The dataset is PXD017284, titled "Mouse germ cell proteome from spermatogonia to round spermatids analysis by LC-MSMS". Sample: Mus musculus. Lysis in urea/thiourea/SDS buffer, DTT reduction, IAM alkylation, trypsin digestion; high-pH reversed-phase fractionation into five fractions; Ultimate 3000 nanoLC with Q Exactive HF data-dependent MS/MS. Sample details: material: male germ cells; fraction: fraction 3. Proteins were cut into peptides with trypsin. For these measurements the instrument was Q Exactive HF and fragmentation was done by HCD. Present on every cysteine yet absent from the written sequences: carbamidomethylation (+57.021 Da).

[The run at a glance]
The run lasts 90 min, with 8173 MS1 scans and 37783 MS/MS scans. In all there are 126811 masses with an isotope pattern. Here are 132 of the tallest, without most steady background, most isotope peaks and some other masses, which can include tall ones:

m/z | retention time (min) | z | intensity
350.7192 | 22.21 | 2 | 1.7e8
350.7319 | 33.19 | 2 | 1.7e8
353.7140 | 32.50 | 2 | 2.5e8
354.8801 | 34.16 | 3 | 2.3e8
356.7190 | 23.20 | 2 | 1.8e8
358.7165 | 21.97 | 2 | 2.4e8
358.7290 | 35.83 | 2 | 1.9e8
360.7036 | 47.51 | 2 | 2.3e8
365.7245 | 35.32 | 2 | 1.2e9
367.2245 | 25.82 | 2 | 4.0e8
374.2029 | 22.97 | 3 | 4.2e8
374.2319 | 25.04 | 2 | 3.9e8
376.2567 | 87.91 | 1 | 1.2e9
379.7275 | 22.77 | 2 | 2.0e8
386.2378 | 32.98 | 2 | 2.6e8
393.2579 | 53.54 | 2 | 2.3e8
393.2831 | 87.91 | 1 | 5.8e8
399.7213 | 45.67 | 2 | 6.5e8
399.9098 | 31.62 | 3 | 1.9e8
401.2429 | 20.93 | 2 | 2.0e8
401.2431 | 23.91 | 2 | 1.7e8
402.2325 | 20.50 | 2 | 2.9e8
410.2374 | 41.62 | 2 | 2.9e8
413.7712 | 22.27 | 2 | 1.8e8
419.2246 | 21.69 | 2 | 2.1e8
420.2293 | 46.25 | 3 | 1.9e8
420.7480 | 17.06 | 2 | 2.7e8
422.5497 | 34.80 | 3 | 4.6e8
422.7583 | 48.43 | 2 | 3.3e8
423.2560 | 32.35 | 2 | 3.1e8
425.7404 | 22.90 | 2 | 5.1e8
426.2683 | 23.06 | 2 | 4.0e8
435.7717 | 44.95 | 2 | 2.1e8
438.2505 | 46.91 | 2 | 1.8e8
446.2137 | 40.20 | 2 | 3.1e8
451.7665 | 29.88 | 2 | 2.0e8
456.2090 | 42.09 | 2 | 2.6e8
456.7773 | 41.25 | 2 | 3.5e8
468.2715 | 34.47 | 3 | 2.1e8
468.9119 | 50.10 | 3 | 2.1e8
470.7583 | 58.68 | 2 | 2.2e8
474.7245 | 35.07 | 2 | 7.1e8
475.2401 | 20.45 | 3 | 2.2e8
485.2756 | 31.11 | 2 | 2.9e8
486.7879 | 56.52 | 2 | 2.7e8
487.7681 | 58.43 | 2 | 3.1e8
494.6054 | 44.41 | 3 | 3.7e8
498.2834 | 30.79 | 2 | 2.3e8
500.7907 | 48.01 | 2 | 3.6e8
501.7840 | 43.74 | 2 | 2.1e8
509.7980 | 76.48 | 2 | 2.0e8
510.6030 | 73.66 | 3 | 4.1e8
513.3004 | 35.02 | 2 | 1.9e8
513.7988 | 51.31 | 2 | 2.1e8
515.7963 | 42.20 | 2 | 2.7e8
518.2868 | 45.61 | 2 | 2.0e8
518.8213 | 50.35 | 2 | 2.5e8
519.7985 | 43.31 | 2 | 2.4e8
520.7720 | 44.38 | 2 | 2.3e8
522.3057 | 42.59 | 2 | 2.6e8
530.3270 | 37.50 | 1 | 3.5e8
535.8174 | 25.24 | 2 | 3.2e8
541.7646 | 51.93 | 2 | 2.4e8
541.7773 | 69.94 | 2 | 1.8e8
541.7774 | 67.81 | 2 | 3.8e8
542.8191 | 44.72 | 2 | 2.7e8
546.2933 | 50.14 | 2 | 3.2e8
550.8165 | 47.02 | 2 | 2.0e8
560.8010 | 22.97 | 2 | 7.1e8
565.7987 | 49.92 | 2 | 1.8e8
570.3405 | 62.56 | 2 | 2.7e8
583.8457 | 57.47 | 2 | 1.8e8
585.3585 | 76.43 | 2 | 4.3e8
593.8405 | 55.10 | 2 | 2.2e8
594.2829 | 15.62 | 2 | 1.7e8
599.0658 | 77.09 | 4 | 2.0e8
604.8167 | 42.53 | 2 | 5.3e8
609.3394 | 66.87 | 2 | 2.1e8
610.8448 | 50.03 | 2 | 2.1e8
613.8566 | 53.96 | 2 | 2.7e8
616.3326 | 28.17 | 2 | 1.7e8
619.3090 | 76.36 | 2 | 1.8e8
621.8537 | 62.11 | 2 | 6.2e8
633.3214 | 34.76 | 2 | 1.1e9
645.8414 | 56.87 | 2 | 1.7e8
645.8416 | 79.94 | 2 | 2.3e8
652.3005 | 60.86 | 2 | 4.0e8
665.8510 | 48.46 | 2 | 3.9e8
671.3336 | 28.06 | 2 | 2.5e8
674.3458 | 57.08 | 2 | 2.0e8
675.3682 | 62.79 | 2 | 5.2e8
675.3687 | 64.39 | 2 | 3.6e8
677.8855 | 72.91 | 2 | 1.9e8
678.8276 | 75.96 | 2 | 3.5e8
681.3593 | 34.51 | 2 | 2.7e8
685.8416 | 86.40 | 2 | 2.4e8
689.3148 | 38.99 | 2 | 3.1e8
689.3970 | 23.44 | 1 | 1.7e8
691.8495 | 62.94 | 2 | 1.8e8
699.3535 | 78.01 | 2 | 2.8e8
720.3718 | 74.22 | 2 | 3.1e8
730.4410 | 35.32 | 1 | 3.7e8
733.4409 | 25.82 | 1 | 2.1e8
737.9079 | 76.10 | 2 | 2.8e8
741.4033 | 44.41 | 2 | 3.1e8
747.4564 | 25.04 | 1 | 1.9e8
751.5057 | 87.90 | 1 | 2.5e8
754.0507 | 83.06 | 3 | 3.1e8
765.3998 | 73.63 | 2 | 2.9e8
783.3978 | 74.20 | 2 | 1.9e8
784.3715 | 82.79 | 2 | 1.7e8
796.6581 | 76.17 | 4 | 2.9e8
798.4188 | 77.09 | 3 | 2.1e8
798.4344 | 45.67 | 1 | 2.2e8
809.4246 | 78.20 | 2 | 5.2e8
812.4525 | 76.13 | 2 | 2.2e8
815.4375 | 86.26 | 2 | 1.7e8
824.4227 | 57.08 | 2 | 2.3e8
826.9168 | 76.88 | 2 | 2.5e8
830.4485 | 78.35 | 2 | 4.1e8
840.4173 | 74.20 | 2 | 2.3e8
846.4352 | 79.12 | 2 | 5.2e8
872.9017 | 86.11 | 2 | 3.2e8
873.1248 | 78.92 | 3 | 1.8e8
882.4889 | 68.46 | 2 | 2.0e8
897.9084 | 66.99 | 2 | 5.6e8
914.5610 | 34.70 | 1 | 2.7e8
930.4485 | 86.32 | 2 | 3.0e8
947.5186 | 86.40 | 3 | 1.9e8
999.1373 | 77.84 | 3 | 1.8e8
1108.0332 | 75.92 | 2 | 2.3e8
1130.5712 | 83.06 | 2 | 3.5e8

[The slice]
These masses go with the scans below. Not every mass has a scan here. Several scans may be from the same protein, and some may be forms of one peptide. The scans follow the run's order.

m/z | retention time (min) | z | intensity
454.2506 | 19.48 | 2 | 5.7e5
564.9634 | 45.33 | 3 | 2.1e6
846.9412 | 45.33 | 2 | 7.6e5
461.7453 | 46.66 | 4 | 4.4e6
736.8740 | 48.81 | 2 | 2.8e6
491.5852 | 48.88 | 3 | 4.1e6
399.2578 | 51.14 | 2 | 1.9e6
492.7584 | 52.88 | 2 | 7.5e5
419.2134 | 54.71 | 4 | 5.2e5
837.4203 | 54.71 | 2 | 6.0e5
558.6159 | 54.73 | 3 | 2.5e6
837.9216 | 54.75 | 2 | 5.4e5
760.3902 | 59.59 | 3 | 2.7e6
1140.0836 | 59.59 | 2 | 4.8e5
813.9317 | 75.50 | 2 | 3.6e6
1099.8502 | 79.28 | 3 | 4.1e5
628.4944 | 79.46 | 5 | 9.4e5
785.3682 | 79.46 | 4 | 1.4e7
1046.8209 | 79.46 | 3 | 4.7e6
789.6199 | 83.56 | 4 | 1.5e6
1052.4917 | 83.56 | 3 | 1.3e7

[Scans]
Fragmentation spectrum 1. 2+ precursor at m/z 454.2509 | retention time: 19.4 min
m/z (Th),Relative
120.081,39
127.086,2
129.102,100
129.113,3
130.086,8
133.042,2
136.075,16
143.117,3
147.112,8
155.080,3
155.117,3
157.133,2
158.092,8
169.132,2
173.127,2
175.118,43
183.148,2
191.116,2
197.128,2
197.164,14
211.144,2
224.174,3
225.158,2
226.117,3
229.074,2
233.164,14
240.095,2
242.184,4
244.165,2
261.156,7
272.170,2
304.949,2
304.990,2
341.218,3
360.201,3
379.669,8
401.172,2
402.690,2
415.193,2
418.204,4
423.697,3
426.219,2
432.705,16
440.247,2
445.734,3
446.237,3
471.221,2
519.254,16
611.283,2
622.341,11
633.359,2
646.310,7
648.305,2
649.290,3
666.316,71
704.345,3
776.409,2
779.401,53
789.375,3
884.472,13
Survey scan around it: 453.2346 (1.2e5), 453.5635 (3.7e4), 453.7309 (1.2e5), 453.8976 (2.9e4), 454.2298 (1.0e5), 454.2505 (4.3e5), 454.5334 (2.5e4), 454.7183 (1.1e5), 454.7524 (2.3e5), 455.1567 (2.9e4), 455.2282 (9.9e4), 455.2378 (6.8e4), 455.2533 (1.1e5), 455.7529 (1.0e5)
Candidates, best first:
  KLFTNER	99%
Protein: Protein Spindly (Spdl1, Q923A2)
Assigned peaks:
* 120.081 = Imm-F
* 129.113 = Imm-R
* 158.092 = y(1)-NH3
* 175.118 = y(1)
* 224.174 = b(2)-H2O
* 225.158 = b(2)-NH3
* 242.184 = b(2)
* 401.172 = y(3)-NH3
* 418.204 = y(3)
* 445.734 = precursor-NH3++
* 519.254 = y(4)
* 648.305 = y(5)-H2O
* 649.290 = y(5)-NH3
* 666.316 = y(5)
* 779.401 = y(6)

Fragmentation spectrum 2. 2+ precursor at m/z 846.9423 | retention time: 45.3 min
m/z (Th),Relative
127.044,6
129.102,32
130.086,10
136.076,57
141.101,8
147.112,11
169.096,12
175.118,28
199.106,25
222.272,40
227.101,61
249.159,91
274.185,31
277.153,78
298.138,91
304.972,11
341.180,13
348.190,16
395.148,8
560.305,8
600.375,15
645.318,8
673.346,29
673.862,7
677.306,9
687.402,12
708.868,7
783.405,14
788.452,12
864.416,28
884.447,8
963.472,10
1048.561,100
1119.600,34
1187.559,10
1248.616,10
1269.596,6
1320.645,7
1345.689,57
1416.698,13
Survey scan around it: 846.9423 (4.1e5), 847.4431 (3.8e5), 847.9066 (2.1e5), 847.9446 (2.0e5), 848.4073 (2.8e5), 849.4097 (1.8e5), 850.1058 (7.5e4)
Candidates, best first:
  IYAPEAPYTSPDKLK	99%
Protein: Sister chromatid cohesion protein PDS5 homolog B (Pds5b, Q4VA53)
Assigned peaks:
* 129.102 = y(1)-H2O
* 130.086 = y(1)-NH3
* 136.076 = Imm-Y
* 141.101 = int(AP-CO)
* 147.112 = y(1)
* 169.096 = int(AP)
* 199.106 = int(PE-CO)
* 227.101 = int(PE)
* 249.159 = a(2)
* 277.153 = b(2)
* 298.138 = int(APE)
* 341.180 = int(PDK)
* 348.190 = b(3)
* 560.305 = y(10)++
* 600.375 = y(5)
* 645.318 = b(6)
* 673.346 = y(12)++
* 687.402 = y(6)
* 708.868 = y(13)++
* 788.452 = y(7)
* 1048.561 = y(9)
* 1119.600 = y(10)
* 1345.689 = y(12)

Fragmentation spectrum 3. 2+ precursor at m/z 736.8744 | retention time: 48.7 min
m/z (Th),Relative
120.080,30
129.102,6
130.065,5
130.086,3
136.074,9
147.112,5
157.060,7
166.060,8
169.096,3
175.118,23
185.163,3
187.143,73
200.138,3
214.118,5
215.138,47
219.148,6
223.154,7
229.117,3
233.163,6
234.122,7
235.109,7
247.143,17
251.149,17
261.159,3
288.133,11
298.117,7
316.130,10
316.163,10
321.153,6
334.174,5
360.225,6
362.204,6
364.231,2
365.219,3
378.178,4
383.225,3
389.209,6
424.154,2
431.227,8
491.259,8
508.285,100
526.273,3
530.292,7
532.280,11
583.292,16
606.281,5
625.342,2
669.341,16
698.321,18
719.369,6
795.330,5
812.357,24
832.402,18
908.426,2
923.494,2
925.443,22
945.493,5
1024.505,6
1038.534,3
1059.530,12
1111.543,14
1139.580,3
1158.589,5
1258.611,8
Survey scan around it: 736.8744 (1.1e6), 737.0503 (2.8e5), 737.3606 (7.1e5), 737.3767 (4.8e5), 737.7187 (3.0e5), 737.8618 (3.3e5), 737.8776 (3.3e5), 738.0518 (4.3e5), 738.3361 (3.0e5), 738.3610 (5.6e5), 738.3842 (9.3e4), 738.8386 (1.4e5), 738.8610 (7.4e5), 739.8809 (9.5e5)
Candidates, best first:
  TLFSVINN[Deamidated]GHNQK	99%
Protein: Sister chromatid cohesion protein PDS5 homolog B (Pds5b, Q4VA53)
Assigned peaks:
* 120.080 = Imm-F
* 129.102 = y(1)-H2O
* 130.086 = y(1)-NH3
* 147.112 = y(1)
* 187.143 = a(2)
* 215.138 = b(2)
* 233.163 = int(LF-CO)
* 235.109 = int(FS)
* 261.159 = int(LF)
* 316.163 = int(FSV-H2O)
* 334.174 = int(FSV)
* 362.204 = b(3)
* 389.209 = y(3)
* 424.154 = int(NN[Deamidated]GH)
* 431.227 = b(4)-H2O
* 526.273 = y(4)
* 530.292 = b(5)-H2O
* 583.292 = y(5)
* 698.321 = y(6)
* 795.330 = y(7)-NH3
* 812.357 = y(7)
* 908.426 = y(8)-NH3
* 925.443 = y(8)
* 1024.505 = y(9)
* 1111.543 = y(10)
* 1258.611 = y(11)

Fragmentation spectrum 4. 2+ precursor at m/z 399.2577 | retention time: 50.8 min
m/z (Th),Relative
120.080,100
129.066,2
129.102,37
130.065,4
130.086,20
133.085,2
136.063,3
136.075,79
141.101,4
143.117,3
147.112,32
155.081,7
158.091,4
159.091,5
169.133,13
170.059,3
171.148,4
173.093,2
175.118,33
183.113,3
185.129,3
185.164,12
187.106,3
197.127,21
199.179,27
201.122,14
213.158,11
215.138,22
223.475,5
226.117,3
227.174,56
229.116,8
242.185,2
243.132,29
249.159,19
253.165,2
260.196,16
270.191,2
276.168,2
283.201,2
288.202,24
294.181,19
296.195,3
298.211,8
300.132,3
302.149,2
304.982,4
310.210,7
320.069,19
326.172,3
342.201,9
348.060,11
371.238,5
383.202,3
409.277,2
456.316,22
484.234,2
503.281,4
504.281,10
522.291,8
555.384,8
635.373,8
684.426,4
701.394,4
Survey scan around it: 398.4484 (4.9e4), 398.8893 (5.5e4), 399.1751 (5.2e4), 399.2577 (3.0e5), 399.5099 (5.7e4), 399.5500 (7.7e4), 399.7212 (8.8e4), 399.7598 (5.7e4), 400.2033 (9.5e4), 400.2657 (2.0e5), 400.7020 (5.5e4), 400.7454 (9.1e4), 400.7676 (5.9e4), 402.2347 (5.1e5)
Candidates, best first:
  IEVPVLK	95%
Protein: Protein Spindly (Spdl1, Q923A2)
Assigned peaks:
* 129.102 = y(1)-H2O
* 130.086 = y(1)-NH3
* 147.112 = y(1)
* 215.138 = a(2)
* 242.185 = y(2)-H2O
* 243.132 = b(2)
* 260.196 = y(2)
* 296.195 = int(VPV)
* 310.210 = int(PVL)
* 326.172 = int(EVP)
* 342.201 = b(3)
* 409.277 = int(VPVL)
* 456.316 = y(4)
* 555.384 = y(5)
* 684.426 = y(6)

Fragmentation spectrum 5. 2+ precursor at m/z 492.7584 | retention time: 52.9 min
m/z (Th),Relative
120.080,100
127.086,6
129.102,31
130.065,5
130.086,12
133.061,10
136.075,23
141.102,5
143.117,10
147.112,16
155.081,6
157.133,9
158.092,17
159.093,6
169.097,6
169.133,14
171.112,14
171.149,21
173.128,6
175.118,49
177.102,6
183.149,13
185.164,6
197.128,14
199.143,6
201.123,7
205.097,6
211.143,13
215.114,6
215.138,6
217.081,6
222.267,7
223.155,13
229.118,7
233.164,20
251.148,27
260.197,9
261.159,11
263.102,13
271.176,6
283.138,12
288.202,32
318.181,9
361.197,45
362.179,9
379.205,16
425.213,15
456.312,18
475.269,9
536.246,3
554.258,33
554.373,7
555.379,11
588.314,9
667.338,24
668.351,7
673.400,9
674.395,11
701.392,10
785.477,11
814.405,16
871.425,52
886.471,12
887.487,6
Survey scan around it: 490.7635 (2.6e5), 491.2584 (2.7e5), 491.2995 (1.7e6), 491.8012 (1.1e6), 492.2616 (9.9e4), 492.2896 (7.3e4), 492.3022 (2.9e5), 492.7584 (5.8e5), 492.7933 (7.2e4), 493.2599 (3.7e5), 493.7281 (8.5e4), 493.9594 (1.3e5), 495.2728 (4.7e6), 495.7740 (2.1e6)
Candidates, best first:
  IGFIESYR	99%
Protein: Dipeptidyl peptidase 3 (Dpp3, Q99KK7)
Assigned peaks:
* 120.080 = Imm-F
* 136.075 = Imm-Y
* 143.117 = a(2)
* 158.092 = y(1)-NH3
* 171.112 = b(2)
* 175.118 = y(1)
* 318.181 = b(3)
* 425.213 = y(3)
* 536.246 = y(4)-H2O
* 554.258 = y(4)
* 667.338 = y(5)
* 814.405 = y(6)
* 871.425 = y(7)

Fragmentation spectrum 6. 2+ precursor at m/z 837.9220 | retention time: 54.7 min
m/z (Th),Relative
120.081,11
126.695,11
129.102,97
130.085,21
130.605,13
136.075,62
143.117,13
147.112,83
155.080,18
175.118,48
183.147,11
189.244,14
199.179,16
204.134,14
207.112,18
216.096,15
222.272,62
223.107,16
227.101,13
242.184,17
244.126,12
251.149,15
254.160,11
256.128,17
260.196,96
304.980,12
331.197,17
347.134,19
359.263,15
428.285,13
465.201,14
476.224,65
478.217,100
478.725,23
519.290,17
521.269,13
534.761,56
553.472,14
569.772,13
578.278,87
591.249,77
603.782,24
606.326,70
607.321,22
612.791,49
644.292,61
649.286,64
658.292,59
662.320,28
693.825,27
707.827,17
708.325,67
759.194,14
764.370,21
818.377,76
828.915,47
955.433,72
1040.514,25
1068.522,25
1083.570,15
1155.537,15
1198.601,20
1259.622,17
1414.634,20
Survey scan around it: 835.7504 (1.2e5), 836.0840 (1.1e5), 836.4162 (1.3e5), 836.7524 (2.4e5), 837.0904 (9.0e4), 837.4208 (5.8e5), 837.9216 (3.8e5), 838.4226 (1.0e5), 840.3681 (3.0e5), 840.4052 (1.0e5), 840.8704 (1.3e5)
Candidates, best first:
  RFGDDLNHISCVIK with an M+1 precursor	99%
Protein: BPTF-associated chromatin complex component 1 (Bacc1, Q9DCT6)
Assigned peaks:
* 120.081 = Imm-F
* 129.102 = y(1)-H2O
* 130.085 = y(1)-NH3
* 147.112 = y(1)
* 242.184 = y(2)-H2O
* 251.149 = int(HI)
* 260.196 = y(2)
* 347.134 = int(SCV)
* 359.263 = y(3)
* 476.224 = b(4)
* 478.217 = b(8)++
* 519.290 = y(4)
* 534.761 = b(9)++
* 569.772 = b(10)-NH3++
* 578.278 = b(10)++
* 591.249 = b(5)
* 606.326 = y(5)
* 649.286 = b(11)-H2O++
* 658.292 = b(11)++
* 707.827 = b(12)++
* 708.325 = b(12)++ 13C
* 764.370 = b(13)++
* 818.377 = b(7)
* 828.915 = precursor-NH3++
* 955.433 = b(8)
* 1068.522 = b(9)
* 1155.537 = b(10)
* 1414.634 = b(12)

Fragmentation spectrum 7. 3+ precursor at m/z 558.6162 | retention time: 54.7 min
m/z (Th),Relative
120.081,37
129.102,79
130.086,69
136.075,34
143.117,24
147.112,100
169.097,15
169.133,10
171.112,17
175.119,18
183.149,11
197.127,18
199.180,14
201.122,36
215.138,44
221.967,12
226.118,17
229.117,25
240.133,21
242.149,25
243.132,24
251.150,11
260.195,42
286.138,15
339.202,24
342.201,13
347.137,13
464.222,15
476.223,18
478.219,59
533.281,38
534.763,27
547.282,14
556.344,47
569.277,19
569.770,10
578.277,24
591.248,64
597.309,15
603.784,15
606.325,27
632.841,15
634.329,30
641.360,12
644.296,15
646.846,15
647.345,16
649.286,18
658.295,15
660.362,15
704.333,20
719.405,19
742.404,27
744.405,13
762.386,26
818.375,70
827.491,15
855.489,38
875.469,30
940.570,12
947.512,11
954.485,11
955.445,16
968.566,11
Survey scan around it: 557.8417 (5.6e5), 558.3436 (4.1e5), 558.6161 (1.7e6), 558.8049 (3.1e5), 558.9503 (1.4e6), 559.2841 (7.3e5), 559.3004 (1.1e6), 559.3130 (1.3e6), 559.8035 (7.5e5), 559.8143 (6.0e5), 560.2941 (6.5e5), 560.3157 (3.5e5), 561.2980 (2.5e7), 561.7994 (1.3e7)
Candidates, best first:
  RFGDDLNHISCVIK	99%
Protein: BPTF-associated chromatin complex component 1 (Bacc1, Q9DCT6)
Assigned peaks:
* 120.081 = Imm-F
* 129.102 = y(1)-H2O
* 130.086 = y(1)-NH3
* 147.112 = y(1)
* 201.122 = int(IS)
* 229.117 = int(DL)
* 251.150 = int(HI)
* 260.195 = y(2)
* 347.137 = int(SCV)
* 476.223 = b(4)
* 478.219 = b(8)++
* 534.763 = b(9)++
* 569.277 = b(10)-H2O++
* 569.770 = b(10)-NH3++
* 578.277 = b(10)++
* 591.248 = b(5)
* 606.325 = y(5)
* 649.286 = b(11)-H2O++
* 658.295 = b(11)++
* 704.333 = b(6)
* 719.405 = y(6)
* 818.375 = b(7)

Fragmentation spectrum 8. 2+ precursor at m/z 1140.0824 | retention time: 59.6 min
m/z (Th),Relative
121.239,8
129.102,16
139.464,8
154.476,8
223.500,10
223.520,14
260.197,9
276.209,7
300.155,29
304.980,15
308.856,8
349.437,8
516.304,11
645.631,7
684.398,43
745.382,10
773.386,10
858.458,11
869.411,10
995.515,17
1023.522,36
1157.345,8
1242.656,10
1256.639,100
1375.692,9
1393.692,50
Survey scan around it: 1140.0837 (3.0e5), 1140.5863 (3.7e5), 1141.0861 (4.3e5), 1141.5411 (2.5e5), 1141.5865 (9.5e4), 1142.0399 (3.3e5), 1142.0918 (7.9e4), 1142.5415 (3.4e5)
Candidates, best first:
  LGELTMQLHPVSDSSPAGAQIK	90%
Protein: a variant or close relative of BPTF-associated chromatin complex component 1 (Bacc1, Q9DCT6)
Assigned peaks:
* 129.102 = y(1)-H2O
* 260.197 = y(2)
* 300.155 = b(3)
* 516.304 = y(5)
* 684.398 = y(7)
* 745.382 = y(15)-NH3++
* 773.386 = b(7)
* 858.458 = y(9)
* 1023.522 = b(9)
* 1256.639 = y(13)
* 1375.692 = y(14)-H2O
* 1393.692 = y(14)

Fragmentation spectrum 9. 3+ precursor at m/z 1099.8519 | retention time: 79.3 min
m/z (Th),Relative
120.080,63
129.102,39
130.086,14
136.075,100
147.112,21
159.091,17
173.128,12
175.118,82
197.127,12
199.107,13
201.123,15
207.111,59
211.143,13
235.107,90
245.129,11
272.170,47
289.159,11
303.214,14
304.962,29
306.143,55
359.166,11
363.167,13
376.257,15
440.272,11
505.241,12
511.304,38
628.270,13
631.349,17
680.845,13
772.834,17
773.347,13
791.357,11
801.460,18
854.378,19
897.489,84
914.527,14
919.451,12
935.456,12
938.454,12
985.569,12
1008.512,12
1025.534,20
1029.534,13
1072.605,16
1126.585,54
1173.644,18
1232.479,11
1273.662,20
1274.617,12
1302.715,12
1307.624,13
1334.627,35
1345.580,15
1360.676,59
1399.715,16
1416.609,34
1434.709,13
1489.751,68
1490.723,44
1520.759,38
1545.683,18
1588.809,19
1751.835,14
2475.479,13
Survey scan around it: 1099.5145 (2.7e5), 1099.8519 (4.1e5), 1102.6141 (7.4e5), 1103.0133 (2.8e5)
Candidates, best first:
  AYAAN[Deamidated]SHQEQMLAQYVESFTQGSIEAHKR with an M+2 precursor	60%
  AYAANSHQ[Deamidated]EQMLAQYVESFTQGSIEAHKR with an M+2 precursor	15%
  AYAANSHQEQ[Deamidated]MLAQYVESFTQGSIEAHKR with an M+2 precursor	15%
Protein: Dipeptidyl peptidase 3 (Dpp3, Q99KK7)
Assigned peaks under the best match:
* 120.080 = Imm-F
* 136.075 = Imm-Y
* 173.128 = int(SI-CO)
* 175.118 = y(1)
* 201.123 = int(SI)
* 207.111 = a(2)
* 235.107 = b(2)
* 245.129 = int(ML)
* 303.214 = y(2)
* 306.143 = b(3)
* 359.166 = b(4)-H2O
* 363.167 = int(AQY)
* 440.272 = y(3)
* 511.304 = y(4)
* 680.845 = y(12)++
* 772.834 = b(14)++
* 854.378 = b(15)++
* 897.489 = y(8)
* 1008.512 = y(9)-NH3
* 1025.534 = y(9)
* 1126.585 = y(10)
* 1232.479 = b(11)
* 1273.662 = y(11)
* 1345.580 = b(12)
* 1360.676 = y(12)
* 1416.609 = b(13)
* 1489.751 = y(13)
* 1588.809 = y(14)

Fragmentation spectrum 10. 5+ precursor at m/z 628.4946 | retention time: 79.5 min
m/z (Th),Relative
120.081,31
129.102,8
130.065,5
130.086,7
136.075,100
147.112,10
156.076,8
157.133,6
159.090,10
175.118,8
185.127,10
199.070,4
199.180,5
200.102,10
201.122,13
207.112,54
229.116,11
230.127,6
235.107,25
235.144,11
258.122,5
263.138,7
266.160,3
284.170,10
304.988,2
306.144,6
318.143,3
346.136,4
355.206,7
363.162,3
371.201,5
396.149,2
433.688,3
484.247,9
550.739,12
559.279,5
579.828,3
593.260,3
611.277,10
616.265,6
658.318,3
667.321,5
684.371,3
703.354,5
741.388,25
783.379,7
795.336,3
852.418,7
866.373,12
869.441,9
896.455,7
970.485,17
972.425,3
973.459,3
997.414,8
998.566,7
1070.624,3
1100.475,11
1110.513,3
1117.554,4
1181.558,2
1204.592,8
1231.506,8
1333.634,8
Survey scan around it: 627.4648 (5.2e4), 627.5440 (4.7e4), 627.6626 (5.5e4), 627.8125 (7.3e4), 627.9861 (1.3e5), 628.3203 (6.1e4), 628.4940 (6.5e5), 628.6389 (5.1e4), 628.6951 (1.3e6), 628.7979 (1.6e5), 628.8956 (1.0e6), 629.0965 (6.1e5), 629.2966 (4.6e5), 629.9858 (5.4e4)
Candidates, best first:
  AYAANSHQEQMLAQYVESFTQGSIEAHK	99%
Protein: Dipeptidyl peptidase 3 (Dpp3, Q99KK7)
Assigned peaks:
* 120.081 = Imm-F
* 129.102 = y(1)-H2O
* 130.086 = y(1)-NH3
* 136.075 = Imm-Y
* 147.112 = y(1)
* 157.133 = int(LA-CO)
* 185.127 = int(LA)
* 200.102 = int(AQ)
* 201.122 = int(SI)
* 207.112 = a(2)
* 229.116 = int(VE)
* 235.107 = b(2)
* 235.144 = int(YV-CO)
* 263.138 = int(YV)
* 266.160 = y(2)-H2O
* 284.170 = y(2)
* 306.144 = b(3)
* 355.206 = y(3)
* 371.201 = y(7)++
* 484.247 = y(4)
* 550.739 = b(10)++
* 559.279 = y(10)++
* 616.265 = b(11)++
* 658.318 = y(12)-H2O++
* 667.321 = y(12)++
* 684.371 = y(6)
* 741.388 = y(7)
* 852.418 = y(8)-NH3
* 869.441 = y(8)
* 970.485 = y(9)
* 972.425 = b(9)
* 1100.475 = b(10)
* 1117.554 = y(10)
* 1204.592 = y(11)
* 1231.506 = b(11)
* 1333.634 = y(12)

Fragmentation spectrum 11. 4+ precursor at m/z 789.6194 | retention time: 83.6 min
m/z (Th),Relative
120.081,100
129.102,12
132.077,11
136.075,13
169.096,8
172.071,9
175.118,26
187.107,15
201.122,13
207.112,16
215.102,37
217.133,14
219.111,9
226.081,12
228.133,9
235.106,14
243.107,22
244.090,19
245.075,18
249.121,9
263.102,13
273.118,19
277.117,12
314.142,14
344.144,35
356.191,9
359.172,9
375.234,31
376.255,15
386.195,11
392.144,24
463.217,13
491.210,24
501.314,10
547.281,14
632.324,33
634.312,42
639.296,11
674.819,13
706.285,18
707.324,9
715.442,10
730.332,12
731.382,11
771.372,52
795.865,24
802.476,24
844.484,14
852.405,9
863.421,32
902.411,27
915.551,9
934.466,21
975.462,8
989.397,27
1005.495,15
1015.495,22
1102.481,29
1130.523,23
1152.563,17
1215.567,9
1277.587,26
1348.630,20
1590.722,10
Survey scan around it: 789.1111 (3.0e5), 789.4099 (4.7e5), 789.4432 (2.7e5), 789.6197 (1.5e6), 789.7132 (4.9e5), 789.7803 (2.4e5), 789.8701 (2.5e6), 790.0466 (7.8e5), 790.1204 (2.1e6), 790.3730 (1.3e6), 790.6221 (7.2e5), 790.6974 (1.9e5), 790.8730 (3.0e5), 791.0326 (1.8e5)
Candidates, best first:
  VDEFVTGNLSFDQINQAFDLMHSGDSIR	99%
Protein: Alcohol dehydrogenase class-3 (Adh5, P28474)
Assigned peaks:
* 120.081 = Imm-F
* 172.071 = int(GN)
* 175.118 = y(1)
* 187.107 = a(2)
* 201.122 = int(VT)
* 207.112 = int(SF-CO)
* 215.102 = b(2)
* 219.111 = int(AF)
* 228.133 = int(NL)
* 235.106 = int(SF)
* 243.107 = int(NQ)
* 244.090 = int(DQ)
* 245.075 = int(DE)
* 249.121 = int(EF-CO)
* 263.102 = int(FD)
* 273.118 = int(TGN)
* 277.117 = int(EF)
* 314.142 = int(NQA)
* 344.144 = b(3)
* 356.191 = int(QIN)
* 375.234 = y(3)
* 386.195 = y(7)++
* 392.144 = int(DEF)
* 463.217 = a(4)
* 491.210 = b(4)
* 547.281 = y(5)
* 634.312 = y(6)
* 639.296 = y(11)++
* 674.819 = y(12)++
* 730.332 = b(7)-H2O
* 771.372 = y(7)
* 795.865 = y(14)++
* 852.405 = y(15)++
* 902.411 = y(8)
* 975.462 = b(9)
* 1015.495 = y(9)
* 1130.523 = y(10)
* 1277.587 = y(11)
* 1348.630 = y(12)
* 1590.722 = y(14)

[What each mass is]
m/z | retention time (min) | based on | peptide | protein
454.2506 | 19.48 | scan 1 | KLFTNER | Spdl1
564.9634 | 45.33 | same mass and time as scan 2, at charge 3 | IYAPEAPYTSPDKLK | Pds5b
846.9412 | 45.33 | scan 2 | IYAPEAPYTSPDKLK | Pds5b
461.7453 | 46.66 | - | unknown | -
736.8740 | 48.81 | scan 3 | TLFSVINN[Deamidated]GHNQK | Pds5b
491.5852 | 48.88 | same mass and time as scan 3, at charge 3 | TLFSVINN[Deamidated]GHNQK | Pds5b
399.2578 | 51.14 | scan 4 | IEVPVLK | Spdl1
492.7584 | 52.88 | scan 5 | IGFIESYR | Dpp3
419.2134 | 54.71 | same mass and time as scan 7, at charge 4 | RFGDDLNHISCVIK | Bacc1
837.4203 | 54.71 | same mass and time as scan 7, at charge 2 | RFGDDLNHISCVIK | Bacc1
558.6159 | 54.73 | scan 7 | RFGDDLNHISCVIK | Bacc1
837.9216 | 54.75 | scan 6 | RFGDDLNHISCVIK with an M+1 precursor | Bacc1
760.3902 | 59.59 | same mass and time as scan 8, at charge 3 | LGELTMQLHPVSDSSPAGAQIK | a variant or close relative of Bacc1
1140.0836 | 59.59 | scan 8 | LGELTMQLHPVSDSSPAGAQIK | a variant or close relative of Bacc1
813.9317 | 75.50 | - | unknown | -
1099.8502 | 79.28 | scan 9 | AYAAN[Deamidated]SHQEQMLAQYVESFTQGSIEAHKR with an M+2 precursor (uncertain) | Dpp3
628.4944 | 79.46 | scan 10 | AYAANSHQEQMLAQYVESFTQGSIEAHK | Dpp3
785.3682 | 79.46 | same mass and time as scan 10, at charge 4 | AYAANSHQEQMLAQYVESFTQGSIEAHK | Dpp3
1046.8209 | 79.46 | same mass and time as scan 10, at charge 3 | AYAANSHQEQMLAQYVESFTQGSIEAHK | Dpp3
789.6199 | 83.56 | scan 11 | VDEFVTGNLSFDQINQAFDLMHSGDSIR | Adh5
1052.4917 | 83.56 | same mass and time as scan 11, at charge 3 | VDEFVTGNLSFDQINQAFDLMHSGDSIR | Adh5

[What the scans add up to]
- Scans 1 and 4: 2 peptides of Protein Spindly (Spdl1, Q923A2). These scans cover residues 411-417 and 446-452 of its 608 residues.
- Scans 2 and 3: 2 peptides of Sister chromatid cohesion protein PDS5 homolog B (Pds5b, Q4VA53). These scans cover residues 90-104 and 160-172 of its 1446 residues.
- Scans 5, 9 and 10: 3 peptides of Dipeptidyl peptidase 3 (Dpp3, Q99KK7). These scans cover residues 267-295 and 312-319 of its 738 residues.
- Scans 6, 7 and 8: 2 peptides of BPTF-associated chromatin complex component 1 (Bacc1, Q9DCT6) or of its close relatives.